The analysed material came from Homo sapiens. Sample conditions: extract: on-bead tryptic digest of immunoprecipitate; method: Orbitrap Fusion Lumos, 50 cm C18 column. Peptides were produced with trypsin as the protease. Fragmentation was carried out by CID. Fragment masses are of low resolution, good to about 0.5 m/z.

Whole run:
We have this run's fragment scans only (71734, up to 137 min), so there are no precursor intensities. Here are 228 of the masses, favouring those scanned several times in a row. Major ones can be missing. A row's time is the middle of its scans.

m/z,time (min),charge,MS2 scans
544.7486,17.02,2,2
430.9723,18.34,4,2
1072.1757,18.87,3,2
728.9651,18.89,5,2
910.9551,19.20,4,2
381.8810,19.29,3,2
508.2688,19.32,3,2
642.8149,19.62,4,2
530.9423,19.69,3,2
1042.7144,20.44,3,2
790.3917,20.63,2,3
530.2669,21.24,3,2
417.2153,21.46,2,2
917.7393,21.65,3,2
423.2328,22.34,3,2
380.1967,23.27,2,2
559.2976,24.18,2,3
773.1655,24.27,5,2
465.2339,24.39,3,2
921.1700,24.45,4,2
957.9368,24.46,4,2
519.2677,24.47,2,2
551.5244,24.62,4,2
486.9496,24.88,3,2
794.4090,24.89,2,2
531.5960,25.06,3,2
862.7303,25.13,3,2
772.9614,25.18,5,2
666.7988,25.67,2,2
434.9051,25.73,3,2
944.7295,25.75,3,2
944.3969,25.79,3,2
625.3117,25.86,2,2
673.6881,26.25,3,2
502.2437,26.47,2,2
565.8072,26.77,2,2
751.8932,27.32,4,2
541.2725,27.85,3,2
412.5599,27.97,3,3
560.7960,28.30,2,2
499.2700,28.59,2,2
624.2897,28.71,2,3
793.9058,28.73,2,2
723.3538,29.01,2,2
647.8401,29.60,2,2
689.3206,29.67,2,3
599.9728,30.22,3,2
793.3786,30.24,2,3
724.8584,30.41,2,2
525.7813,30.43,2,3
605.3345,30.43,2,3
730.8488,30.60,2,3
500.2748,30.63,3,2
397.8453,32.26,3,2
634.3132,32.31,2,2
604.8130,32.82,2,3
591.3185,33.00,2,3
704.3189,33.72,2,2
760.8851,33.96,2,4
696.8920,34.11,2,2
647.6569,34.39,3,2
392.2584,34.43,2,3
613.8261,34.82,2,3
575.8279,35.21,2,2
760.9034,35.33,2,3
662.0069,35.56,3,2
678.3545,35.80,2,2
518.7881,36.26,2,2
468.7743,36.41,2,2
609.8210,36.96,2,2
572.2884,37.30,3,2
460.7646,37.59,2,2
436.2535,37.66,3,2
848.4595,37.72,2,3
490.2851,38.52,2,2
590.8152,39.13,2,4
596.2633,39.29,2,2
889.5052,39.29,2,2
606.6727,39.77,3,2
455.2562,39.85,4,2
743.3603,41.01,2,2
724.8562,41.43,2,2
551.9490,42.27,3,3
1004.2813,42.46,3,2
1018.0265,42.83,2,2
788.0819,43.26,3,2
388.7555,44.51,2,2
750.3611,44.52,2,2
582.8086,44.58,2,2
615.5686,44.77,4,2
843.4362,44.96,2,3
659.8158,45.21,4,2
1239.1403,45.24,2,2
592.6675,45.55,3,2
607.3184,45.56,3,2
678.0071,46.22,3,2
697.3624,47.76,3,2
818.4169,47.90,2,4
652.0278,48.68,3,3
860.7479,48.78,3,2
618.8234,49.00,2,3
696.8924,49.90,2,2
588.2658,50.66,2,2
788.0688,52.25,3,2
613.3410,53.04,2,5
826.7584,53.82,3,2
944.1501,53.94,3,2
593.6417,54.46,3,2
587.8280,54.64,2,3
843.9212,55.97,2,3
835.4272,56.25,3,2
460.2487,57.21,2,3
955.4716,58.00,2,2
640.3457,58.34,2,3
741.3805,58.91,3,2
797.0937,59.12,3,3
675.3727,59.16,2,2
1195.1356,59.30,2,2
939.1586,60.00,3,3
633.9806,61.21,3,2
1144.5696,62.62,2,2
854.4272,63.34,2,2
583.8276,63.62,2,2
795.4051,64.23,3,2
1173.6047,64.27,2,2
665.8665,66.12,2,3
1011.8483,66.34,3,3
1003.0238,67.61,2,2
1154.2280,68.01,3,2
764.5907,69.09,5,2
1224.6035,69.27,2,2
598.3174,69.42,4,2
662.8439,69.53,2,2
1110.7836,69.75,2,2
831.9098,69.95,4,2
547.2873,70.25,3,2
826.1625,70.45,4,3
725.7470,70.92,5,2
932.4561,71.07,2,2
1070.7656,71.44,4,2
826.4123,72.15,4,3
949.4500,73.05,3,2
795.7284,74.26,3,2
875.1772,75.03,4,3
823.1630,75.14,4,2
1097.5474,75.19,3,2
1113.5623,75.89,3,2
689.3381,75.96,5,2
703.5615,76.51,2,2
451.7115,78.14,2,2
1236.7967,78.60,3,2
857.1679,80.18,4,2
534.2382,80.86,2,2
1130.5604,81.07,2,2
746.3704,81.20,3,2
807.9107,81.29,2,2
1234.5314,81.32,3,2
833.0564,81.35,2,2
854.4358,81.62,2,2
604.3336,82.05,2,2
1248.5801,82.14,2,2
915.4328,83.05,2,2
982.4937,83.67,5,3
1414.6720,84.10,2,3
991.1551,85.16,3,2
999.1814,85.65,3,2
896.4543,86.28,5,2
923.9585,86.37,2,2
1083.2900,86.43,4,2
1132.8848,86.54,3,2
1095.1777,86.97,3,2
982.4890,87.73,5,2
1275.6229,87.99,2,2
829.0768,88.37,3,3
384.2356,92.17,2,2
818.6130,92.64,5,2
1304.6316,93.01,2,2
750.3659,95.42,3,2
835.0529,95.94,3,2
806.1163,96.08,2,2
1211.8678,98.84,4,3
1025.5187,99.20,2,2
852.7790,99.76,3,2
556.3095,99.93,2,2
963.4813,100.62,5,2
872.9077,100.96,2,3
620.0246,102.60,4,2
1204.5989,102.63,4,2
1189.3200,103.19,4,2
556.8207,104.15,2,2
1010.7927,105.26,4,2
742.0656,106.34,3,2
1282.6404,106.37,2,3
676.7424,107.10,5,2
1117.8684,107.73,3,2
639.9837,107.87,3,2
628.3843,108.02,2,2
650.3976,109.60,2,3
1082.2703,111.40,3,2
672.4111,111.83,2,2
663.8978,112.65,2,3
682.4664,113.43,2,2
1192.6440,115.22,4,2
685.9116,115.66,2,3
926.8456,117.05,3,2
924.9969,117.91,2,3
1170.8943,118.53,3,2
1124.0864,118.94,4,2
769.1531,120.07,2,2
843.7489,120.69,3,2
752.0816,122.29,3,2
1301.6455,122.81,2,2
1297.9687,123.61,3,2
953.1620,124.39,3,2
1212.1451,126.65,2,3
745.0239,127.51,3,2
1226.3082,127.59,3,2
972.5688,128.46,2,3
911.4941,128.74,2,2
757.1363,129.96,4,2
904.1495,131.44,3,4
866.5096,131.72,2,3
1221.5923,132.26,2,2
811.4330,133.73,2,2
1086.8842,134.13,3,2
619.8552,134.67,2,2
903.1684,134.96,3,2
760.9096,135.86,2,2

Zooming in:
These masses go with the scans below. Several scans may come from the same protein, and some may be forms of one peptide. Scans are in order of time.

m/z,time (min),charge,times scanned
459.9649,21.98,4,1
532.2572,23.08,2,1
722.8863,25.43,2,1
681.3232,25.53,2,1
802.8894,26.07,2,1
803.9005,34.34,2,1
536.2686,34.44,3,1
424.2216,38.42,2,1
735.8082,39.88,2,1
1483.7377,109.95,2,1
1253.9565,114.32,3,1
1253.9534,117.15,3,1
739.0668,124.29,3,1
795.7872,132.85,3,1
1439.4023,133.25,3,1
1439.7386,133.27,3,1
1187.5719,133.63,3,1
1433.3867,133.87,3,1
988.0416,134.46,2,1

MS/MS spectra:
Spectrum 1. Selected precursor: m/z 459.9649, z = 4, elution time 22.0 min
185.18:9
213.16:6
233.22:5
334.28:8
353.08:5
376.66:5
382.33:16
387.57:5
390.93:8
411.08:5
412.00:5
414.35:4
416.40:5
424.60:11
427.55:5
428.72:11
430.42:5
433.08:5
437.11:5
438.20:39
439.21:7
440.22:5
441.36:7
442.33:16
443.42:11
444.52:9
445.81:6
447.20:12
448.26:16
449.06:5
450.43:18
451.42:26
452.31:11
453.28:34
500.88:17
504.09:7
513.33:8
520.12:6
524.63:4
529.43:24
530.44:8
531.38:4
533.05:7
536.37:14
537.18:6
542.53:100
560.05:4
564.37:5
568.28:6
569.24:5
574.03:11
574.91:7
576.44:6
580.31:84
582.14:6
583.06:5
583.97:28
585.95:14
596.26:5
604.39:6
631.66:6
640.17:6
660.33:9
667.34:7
Peak labels:
  185.18 a2
  213.16 b2
  334.28 b6 2+ or y9 3+
  447.20 b4-H2O
  500.88 y9 2+
  529.43 y10 2+
  536.37 b5
  537.18 b5 13C
  542.53 y15 3+
  580.31 y16 3+
  585.95 y11 2+
  667.34 b6
Sequences that fit:
1. VLDHAMIGPEGTDNCHK, probability 90%
Source protein: Beta-catenin-like protein 1 (CTNNBL1, Q8WYA6)

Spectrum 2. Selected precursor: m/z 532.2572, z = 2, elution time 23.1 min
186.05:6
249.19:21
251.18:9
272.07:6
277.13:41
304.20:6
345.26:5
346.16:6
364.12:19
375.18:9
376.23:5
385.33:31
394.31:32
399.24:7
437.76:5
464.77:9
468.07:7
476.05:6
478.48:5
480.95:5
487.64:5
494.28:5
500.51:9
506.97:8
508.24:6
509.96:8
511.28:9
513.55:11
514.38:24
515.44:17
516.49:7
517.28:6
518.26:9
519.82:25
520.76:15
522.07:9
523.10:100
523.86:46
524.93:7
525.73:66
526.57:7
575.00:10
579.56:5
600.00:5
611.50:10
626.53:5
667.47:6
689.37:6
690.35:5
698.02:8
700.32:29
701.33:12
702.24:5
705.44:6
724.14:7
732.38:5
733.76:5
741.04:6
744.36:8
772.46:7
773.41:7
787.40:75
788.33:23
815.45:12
Peak labels:
  249.19 a2
  277.13 b2
  304.20 y2
  346.16 b3-H2O
  364.12 b3
  375.18 y3
  385.33 y7-H2O 2+
  394.31 y7 2+
  523.10 prec-H2O 2+
  689.37 b6
  700.32 y6
  701.33 y6 13C
  732.38 a7
  787.40 y7
  788.33 y7 13C
Sequences that fit:
1. FESPEVAER, probability 90%
Source protein: Heterogeneous nuclear ribonucleoprotein M (HNRNPM, P52272)

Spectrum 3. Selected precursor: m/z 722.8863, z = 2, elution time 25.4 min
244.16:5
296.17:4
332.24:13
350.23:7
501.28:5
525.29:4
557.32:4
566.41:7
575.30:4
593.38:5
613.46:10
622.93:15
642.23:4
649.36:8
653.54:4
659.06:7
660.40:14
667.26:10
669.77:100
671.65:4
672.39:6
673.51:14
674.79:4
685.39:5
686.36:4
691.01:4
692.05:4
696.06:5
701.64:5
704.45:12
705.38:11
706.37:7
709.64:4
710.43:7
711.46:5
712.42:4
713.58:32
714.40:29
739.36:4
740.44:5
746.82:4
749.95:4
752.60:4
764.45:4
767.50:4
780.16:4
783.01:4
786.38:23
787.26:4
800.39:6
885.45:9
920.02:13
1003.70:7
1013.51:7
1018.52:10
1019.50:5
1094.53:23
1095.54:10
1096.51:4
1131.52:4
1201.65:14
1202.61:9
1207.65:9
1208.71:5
Peak labels:
  244.16 y2
  296.17 b3-H2O
  525.29 y5
  566.41 y10 2+
  622.93 y11 2+
  672.39 y6
  673.51 y12 2+
  713.58 prec-H2O 2+
  800.39 y7
  1018.52 y9
  1019.50 y9 13C
  1131.52 y10
  1201.65 b11
  1202.61 b11 13C
Sequences that fit:
1. VTILCDKFSGHPK, probability 90%
Source protein: Polyadenylate-binding protein 2 (PABPN1, Q86U42) (or a close relative)

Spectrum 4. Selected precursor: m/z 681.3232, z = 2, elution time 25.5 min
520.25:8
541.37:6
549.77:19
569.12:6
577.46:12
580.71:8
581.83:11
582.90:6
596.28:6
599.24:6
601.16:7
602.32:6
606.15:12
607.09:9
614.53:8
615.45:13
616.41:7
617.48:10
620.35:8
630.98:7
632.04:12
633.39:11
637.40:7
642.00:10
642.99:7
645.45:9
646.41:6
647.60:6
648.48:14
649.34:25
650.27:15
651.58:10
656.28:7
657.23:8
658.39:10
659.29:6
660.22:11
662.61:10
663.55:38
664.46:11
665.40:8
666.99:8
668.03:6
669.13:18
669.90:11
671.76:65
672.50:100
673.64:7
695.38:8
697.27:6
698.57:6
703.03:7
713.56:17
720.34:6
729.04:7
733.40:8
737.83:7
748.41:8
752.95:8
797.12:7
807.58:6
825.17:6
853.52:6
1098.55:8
Peak labels:
  520.25 y4
  596.28 b5-H2O
  615.45 b10 2+
  649.34 y5
  672.50 prec-H2O 2+
  695.38 b6-H2O
  748.41 y6
  1098.55 b9
Sequences that fit:
1. ELQNEVEKQMN, probability 98%
Source protein: Polyadenylate-binding protein 2 (PABPN1, Q86U42) (or a close relative)

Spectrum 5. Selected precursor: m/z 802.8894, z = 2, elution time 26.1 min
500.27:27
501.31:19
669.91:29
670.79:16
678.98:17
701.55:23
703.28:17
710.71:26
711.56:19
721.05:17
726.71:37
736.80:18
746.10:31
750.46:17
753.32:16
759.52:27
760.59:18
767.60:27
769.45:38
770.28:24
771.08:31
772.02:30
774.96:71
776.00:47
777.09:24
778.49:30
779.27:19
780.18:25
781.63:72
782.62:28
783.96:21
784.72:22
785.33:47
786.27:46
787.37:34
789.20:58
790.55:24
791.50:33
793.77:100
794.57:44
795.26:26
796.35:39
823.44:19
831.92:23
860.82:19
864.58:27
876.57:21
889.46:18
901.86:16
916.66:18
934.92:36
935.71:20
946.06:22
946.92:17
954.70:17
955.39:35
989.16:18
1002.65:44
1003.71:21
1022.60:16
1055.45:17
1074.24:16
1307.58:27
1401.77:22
Peak labels:
  703.28 y7-NH3
  759.52 y18 2+
  793.77 prec-H2O 2+
  1022.60 y11
  1307.58 y16
Sequences that fit:
1. SPLGGGGGSGASSQAACLK, probability 90%
Source protein: Male-specific lethal 1 homolog (MSL1, Q68DK7)

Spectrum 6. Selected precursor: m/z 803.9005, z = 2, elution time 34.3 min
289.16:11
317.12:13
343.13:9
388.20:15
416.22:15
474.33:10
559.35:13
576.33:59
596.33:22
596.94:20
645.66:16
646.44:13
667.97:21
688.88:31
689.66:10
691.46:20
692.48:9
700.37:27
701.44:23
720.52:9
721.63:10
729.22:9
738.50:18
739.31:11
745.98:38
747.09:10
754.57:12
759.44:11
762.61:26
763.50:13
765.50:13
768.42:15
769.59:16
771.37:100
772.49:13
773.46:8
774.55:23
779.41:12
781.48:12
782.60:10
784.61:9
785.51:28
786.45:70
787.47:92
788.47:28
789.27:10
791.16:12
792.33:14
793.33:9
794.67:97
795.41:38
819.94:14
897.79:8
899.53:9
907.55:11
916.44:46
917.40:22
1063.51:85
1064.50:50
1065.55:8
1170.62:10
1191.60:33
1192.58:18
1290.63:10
Against scan 2, the neutral mass is about 543.29 Da heavier. Recurring here: that scan's y6 and y7. Moved by the same mass: that scan's b3 to 907.55 (b9 here).
Peak labels:
  289.16 a4
  317.12 b4
  388.20 a5
  416.22 b5
  474.33 y4
  596.33 y10 2+
  691.46 b7
  692.48 b7 13C
  700.37 y6
  787.47 y7
  788.47 y7 13C
  794.67 prec-H2O 2+
  907.55 b9
  916.44 y8
  917.40 y8 13C
  1063.51 y9
  1064.50 y9 13C
  1191.60 y10
  1192.58 y10 13C
  1290.63 y11
Sequences that fit:
1. GCGVVKFESPEVAER, probability 90%
Source protein: Heterogeneous nuclear ribonucleoprotein M (HNRNPM, P52272)

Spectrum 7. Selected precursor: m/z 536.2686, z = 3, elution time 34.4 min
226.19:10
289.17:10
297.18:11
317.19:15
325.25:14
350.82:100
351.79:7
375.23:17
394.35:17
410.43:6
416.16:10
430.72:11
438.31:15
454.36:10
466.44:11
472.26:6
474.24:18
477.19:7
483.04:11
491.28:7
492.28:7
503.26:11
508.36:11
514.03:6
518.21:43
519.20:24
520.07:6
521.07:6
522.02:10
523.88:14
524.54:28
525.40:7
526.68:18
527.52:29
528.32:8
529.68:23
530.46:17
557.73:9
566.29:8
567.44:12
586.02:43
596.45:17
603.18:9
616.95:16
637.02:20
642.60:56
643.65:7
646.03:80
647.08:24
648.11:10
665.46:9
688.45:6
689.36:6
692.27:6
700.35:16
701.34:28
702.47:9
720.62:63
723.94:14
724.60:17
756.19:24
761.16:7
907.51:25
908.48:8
The same neutral mass as scan 6, at another charge and at about the same time. The peaks in common include that scan's b4, b5, b9, y4, y6 and y10 2+.
Peak labels:
  289.17 a4
  317.19 b4
  350.82 y6 2+
  375.23 y3
  394.35 y7 2+
  416.16 b5
  454.36 b9 2+
  474.24 y4
  567.44 b11 2+
  596.45 y10 2+
  616.95 b12 2+
  646.03 y11 2+
  700.35 y6
  723.94 y13 2+
  907.51 b9
  908.48 b9 13C
Sequences that fit:
1. GCGVVKFESPEVAER, probability 90%
Source protein: Heterogeneous nuclear ribonucleoprotein M (HNRNPM, P52272)

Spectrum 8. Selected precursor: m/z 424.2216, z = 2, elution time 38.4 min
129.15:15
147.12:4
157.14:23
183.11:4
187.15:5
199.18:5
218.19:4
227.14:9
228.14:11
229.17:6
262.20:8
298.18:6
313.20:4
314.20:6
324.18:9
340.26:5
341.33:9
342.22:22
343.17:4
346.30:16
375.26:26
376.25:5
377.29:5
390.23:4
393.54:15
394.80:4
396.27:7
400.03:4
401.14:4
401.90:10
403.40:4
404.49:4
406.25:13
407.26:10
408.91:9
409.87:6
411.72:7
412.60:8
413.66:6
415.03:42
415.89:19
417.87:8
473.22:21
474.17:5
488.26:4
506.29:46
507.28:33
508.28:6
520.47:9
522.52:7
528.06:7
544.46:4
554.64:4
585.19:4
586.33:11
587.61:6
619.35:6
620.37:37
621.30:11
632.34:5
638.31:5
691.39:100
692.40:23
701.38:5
Peak labels:
  129.15 y1-H2O
  147.12 y1
  228.14 b2
  262.20 y2
  314.20 a3
  324.18 b3-H2O
  342.22 b3
  375.26 y3
  376.25 y3 13C
  415.03 prec-H2O 2+
  473.22 b4
  474.17 b4 13C
  488.26 y4-H2O
  506.29 y4
  586.33 b5
  620.37 y5
  621.30 y5 13C
  701.38 b6
Sequences that fit:
1. INNMLDK, probability 95%
Source protein: Phosphoglycerate kinase 1 (PGK1, P00558) (or a close relative)

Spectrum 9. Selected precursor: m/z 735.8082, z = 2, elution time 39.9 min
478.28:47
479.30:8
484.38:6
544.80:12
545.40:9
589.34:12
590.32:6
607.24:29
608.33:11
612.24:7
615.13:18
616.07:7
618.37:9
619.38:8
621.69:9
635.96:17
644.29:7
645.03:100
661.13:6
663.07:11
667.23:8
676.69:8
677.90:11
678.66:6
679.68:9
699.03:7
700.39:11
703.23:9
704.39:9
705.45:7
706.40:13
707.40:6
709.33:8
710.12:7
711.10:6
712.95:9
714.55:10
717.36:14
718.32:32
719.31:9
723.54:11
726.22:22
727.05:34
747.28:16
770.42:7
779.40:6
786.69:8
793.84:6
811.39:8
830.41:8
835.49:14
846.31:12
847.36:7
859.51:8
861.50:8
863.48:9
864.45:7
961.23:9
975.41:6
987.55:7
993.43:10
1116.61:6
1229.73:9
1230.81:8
Peak labels:
  478.28 y4
  479.30 y4 13C
  589.34 y5-H2O
  607.24 y5
  618.37 b5-H2O
  706.40 y6
  707.40 y6 13C
  727.05 prec-H2O 2+
  747.28 b6-H2O
  835.49 y7
  846.31 b7-H2O
  864.45 b7
  975.41 b8-H2O
  993.43 b8
Sequences that fit:
1. EFCQQEVEPMCK, probability 90%
Source protein: Ubiquitin thioesterase OTUB1 (OTUB1, Q96FW1)

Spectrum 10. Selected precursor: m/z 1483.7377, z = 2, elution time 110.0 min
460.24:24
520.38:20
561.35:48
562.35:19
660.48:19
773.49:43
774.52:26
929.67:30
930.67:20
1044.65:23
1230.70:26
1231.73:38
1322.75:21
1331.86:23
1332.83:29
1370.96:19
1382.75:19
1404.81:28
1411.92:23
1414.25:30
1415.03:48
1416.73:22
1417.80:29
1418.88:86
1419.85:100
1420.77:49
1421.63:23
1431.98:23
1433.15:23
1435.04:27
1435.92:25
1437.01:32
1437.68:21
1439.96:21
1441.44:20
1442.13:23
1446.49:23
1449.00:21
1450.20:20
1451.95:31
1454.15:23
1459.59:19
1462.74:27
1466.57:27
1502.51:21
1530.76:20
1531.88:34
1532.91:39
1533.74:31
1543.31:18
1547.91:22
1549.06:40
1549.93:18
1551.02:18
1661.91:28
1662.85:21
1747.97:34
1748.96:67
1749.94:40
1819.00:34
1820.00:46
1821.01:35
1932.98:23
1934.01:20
Peak labels: no ion series assigned
Sequences that fit: none found

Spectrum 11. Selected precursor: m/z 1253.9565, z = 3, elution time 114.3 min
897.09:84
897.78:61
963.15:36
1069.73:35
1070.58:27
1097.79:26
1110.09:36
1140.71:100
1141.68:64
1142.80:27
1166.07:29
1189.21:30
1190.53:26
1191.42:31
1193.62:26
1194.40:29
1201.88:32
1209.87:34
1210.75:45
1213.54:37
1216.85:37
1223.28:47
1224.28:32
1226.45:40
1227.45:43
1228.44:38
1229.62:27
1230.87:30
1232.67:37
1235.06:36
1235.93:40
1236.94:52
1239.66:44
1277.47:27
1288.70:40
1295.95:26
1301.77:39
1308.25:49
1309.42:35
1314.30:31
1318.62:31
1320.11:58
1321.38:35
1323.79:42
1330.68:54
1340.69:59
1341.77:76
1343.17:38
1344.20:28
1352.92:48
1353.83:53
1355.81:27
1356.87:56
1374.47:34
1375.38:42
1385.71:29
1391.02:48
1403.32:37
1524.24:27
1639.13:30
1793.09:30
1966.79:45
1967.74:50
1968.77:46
Peak labels:
  1140.71 y10
  1141.68 y10 13C
  1193.62 y23 2+
  1210.75 b25 2+
  1227.45 b13
  1228.44 b13 13C
  1239.66 y11
  1340.69 y12
  1374.47 b14
  1639.13 y32 2+
  1793.09 y17
Sequences that fit:
1. APISNPGMSEAGN(+0.98)FGGNSFMPANGLTVAQNQVLNLIK, probability 40%
2. APISNPGMSEAGNFGGNSFMPAN(+0.98)GLTVAQNQVLNLIK, probability 15%
3. APISN(+0.98)PGMSEAGNFGGNSFMPANGLTVAQNQVLNLIK, probability 10%
4. APISNPGMSEAGNFGGN(+0.98)SFMPANGLTVAQNQVLNLIK, probability 10%
Same sequence; the site is what is uncertain.
Source protein: Replication protein A 32 kDa subunit (RPA2, P15927), if the peptide is right

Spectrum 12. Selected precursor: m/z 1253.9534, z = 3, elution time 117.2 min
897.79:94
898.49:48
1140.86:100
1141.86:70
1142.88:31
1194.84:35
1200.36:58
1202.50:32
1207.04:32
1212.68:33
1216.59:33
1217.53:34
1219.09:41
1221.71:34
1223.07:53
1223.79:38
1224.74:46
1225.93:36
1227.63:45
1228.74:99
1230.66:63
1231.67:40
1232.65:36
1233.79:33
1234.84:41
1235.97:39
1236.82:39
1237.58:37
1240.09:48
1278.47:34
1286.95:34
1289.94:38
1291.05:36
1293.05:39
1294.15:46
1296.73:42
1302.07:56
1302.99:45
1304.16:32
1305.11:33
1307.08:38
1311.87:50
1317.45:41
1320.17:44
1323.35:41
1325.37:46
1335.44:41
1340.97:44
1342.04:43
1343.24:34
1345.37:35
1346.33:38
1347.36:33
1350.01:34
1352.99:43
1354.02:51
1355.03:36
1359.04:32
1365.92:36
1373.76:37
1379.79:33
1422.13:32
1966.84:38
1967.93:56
Peak labels:
  1140.86 y10
  1141.86 y10 13C
  1240.09 y11
  1340.97 y12
  1342.04 y12 13C
  1346.33 b28 2+
  1373.76 b14
  1966.84 b20
  1967.93 b20 13C
Sequences that fit:
1. APISNPGMSEAGNFGGNSFMPAN(+0.98)GLTVAQNQVLNLIK, probability 45%
Source protein: Replication protein A 32 kDa subunit (RPA2, P15927), if the peptide is right

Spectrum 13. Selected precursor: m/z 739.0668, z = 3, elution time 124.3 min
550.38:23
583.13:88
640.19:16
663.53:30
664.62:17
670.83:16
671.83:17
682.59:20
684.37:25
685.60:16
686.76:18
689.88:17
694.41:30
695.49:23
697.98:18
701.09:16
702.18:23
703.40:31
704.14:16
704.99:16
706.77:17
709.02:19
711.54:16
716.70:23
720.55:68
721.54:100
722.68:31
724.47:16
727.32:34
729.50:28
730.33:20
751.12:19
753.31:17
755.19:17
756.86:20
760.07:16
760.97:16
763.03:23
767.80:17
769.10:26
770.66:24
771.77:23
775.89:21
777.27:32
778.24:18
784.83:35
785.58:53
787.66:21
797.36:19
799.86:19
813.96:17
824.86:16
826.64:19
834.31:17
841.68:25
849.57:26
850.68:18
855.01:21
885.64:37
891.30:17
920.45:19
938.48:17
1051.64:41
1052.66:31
Peak labels:
  550.38 y4
  583.13 y10 2+
  663.53 y5
  664.62 y5 13C
  703.40 y12 2+
  777.27 b14 2+
  784.83 y13 2+
  841.68 y14 2+
  849.57 y7
  850.68 y7 13C
  891.30 b16 2+
  938.48 b8
  1051.64 b9 or y18 2+
Sequences that fit:
1. LGFESIYKIPFADALDLFR, probability 99%
Source protein: DNA primase large subunit (PRIM2, P49643)

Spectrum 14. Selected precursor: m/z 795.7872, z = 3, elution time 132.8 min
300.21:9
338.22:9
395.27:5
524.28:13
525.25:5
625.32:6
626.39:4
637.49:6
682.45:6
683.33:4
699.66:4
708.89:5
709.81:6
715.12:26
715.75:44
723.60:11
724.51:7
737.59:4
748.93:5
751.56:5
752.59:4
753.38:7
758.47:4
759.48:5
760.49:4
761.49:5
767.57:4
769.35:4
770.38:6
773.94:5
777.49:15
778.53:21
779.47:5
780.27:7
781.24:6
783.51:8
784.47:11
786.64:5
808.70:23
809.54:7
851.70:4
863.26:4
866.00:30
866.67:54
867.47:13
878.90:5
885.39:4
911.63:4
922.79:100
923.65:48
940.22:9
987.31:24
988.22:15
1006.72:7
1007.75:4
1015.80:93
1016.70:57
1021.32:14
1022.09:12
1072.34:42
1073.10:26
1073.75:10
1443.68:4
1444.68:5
Peak labels:
  338.22 b3-H2O
  395.27 b4-H2O
  524.28 b5-H2O
  525.25 b5-H2O 13C
  625.32 b12-H2O 2+
  637.49 b6-H2O
  715.12 y19 3+ or y12-NH3 2+
  723.60 y12 2+
  770.38 b7
  780.27 y13 2+
  808.70 y14 2+
  866.00 y15 2+
  922.79 y16 2+
  987.31 y17 2+
  1015.80 y18 2+
  1072.34 y19 2+
Sequences that fit:
1. ELLGELDGIDVLLQQLSVFKR, probability 90%
Source protein: Beta-catenin-like protein 1 (CTNNBL1, Q8WYA6)

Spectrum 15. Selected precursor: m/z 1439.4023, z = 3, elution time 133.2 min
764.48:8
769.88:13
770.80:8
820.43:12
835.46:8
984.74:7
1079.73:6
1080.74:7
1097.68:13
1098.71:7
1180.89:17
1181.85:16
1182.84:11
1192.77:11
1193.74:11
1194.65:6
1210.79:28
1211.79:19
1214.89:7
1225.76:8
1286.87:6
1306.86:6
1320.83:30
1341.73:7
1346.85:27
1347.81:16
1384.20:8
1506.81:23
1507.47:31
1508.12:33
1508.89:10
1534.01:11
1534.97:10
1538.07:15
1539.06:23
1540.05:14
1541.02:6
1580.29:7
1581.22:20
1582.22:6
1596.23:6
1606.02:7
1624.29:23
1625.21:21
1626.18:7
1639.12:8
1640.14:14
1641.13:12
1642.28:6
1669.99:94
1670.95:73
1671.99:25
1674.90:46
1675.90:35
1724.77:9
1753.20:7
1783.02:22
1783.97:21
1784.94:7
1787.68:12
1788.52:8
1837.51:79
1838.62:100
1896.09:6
Peak labels: no ion series assigned
Sequences that fit: not identified

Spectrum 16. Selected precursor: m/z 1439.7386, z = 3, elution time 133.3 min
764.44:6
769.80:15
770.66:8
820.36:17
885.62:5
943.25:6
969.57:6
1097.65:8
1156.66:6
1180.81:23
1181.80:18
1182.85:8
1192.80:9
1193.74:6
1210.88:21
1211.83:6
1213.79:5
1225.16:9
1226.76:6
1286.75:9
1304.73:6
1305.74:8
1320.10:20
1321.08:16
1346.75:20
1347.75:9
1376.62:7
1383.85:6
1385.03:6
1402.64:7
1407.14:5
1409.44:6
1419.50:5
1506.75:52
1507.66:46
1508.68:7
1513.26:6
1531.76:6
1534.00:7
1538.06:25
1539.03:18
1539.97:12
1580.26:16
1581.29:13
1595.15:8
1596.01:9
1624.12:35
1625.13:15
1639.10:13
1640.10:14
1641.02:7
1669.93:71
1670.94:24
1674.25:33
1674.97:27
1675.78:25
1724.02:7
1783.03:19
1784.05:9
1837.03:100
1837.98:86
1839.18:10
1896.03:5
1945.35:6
Peak labels:
  769.80 y14 2+
  820.36 y15 2+
  885.62 y8
  969.57 b9
  1097.65 y20-H2O 2+
  1180.81 y11
  1181.80 y11 13C
  1213.79 y22 2+
  1304.73 b12
  1320.10 y24 2+
  1506.75 y27 2+
  1531.76 b14-NH3
  1538.06 y14
  1539.03 y14 13C
  1580.26 y28 2+
  1639.10 y15
  1640.10 y15 13C
  1674.25 y30 2+
Sequences that fit:
1. GIQESEPEVTSFFPEPDDVESLMITPFLPVVAFGRPLPK isolated at M+2, probability 90%
Source protein: Male-specific lethal 1 homolog (MSL1, Q68DK7)

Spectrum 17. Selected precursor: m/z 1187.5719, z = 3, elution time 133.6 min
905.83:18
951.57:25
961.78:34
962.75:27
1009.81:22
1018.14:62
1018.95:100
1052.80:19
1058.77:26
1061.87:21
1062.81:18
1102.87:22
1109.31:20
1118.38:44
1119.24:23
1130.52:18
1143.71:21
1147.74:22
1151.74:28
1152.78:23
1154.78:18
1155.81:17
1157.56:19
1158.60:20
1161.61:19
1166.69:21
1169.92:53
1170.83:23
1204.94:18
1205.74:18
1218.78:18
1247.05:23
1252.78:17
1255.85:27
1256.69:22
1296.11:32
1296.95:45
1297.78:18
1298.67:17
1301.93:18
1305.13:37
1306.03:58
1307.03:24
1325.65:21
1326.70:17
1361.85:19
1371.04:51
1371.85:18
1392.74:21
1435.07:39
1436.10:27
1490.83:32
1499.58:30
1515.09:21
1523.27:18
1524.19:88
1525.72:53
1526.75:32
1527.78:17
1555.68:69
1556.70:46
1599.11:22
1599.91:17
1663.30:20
Peak labels: no ion series assigned
Sequences that fit: unassigned

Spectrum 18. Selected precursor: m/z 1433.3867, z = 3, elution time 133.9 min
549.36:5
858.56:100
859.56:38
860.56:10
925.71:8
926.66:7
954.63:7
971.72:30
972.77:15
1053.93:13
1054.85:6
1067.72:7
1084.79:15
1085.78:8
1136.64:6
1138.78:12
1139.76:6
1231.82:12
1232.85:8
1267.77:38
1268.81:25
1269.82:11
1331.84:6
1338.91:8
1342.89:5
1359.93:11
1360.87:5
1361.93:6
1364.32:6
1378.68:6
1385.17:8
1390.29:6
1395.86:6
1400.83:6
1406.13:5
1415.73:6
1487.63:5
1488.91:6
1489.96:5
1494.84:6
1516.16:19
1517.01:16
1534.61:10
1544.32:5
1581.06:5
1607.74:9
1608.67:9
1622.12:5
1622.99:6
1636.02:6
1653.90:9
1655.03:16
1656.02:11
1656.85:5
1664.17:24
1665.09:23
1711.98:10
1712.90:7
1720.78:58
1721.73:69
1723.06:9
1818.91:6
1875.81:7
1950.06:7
Peak labels:
  549.36 y4
  858.56 y7
  859.56 y7 13C
  971.72 y8
  972.77 y8 13C
  1084.79 y9
  1085.78 y9 13C
  1138.78 b10
  1139.76 b10 13C
  1231.82 y10
  1232.85 y10 13C
  1267.77 b11
  1268.81 b11 13C
  1331.84 b23 2+
  1338.91 y22 2+
  1342.89 y11-H2O
  1516.16 y25 2+
  1534.61 b26 2+
  1581.06 y26 2+
  1622.99 b14
  1664.17 y28-H2O 2+ or b28 2+
  1711.98 b29-H2O 2+
  1720.78 b29 2+
  1818.91 b31 2+
  1875.81 b32 2+
  1950.06 b17
Sequences that fit:
1. MRPLDIVELAEPEEVEVLEPEEDFEQ(+0.98)FLLPVINEMR, probability 45%
2. MRPLDIVELAEPEEVEVLEPEEDFEQFLLPVINEMR isolated at M+1, probability 25%
Deamidation and a 13C precursor both add about 1 Da.
Source protein: MORF4 family-associated protein 1 (MRFAP1, Q9Y605), if the peptide is right

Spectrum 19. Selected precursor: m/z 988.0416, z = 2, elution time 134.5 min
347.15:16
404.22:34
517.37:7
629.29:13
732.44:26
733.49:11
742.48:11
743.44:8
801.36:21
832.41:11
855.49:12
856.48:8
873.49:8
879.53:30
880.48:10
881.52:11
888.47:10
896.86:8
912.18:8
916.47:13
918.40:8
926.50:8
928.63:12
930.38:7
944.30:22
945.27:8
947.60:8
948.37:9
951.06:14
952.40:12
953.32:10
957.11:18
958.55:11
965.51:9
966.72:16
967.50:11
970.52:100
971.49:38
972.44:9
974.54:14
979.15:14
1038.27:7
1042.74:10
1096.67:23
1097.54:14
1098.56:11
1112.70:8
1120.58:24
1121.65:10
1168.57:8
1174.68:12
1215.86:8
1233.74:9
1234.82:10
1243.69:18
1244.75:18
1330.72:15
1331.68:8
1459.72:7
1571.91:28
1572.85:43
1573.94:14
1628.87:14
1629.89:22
Peak labels:
  347.15 y3
  404.22 y4
  517.37 y5
  629.29 b6
  732.44 y7
  733.49 y7 13C
  742.48 b7
  855.49 b8
  856.48 b8 13C
  879.53 y8
  880.48 y8 13C
  930.38 y17 2+
  965.51 b9-H2O
  974.54 y9-H2O
  979.15 prec-H2O 2+
  1096.67 b10
  1097.54 b10 13C
  1120.58 y10
  1121.65 y10 13C
  1233.74 y11
  1243.69 b11
  1330.72 b12
  1331.68 b12 13C
  1459.72 y13
  1571.91 b14
  1628.87 b15
Sequences that fit:
1. DVTEALILQLFSQIGPCK, probability 90%
Source protein: Cytotoxic granule associated RNA binding protein TIA1 (TIA1, P31483)

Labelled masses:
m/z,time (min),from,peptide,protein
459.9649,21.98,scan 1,VLDHAMIGPEGTDNCHK,CTNNBL1
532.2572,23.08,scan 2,FESPEVAER,HNRNPM
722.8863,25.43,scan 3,VTILCDKFSGHPK,PABPN1 (or a close relative)
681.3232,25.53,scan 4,ELQNEVEKQMN,PABPN1 (or a close relative)
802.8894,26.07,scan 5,SPLGGGGGSGASSQAACLK,MSL1
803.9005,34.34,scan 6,GCGVVKFESPEVAER,HNRNPM
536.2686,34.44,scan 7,GCGVVKFESPEVAER,HNRNPM
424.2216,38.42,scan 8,INNMLDK,PGK1 (or a close relative)
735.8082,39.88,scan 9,EFCQQEVEPMCK,OTUB1
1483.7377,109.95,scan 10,unknown,-
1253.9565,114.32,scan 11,APISNPGMSEAGN(+0.98)FGGNSFMPANGLTVAQNQVLNLIK (only a guess),"RPA2, if the peptide is right"
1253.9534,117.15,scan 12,APISNPGMSEAGNFGGNSFMPAN(+0.98)GLTVAQNQVLNLIK (only a guess),"RPA2, if the peptide is right"
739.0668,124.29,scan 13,LGFESIYKIPFADALDLFR,PRIM2
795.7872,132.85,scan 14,ELLGELDGIDVLLQQLSVFKR,CTNNBL1
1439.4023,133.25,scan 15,unknown,-
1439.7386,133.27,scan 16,GIQESEPEVTSFFPEPDDVESLMITPFLPVVAFGRPLPK isolated at M+2,MSL1
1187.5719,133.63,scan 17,unknown,-
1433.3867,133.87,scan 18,MRPLDIVELAEPEEVEVLEPEEDFEQ(+0.98)FLLPVINEMR (only a guess),"MRFAP1, if the peptide is right"
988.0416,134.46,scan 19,DVTEALILQLFSQIGPCK,TIA1

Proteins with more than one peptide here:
- Scans 1 and 14: 2 peptides of Beta-catenin-like protein 1 (CTNNBL1, Q8WYA6). These scans cover residues 278-298 and 356-372 of its 563 residues.
- Scans 2, 6 and 7: 2 peptides of Heterogeneous nuclear ribonucleoprotein M (HNRNPM, P52272). These scans cover residues 693-707 of its 730 residues.
- Scans 3 and 4: 2 peptides of Polyadenylate-binding protein 2 (PABPN1, Q86U42). These scans cover residues 138-148 and 201-213 of its 306 residues. Each could also come from a close relative.
- Scans 5 and 16: 2 peptides of Male-specific lethal 1 homolog (MSL1, Q68DK7). These scans cover residues 205-223 and 543-581 of its 614 residues.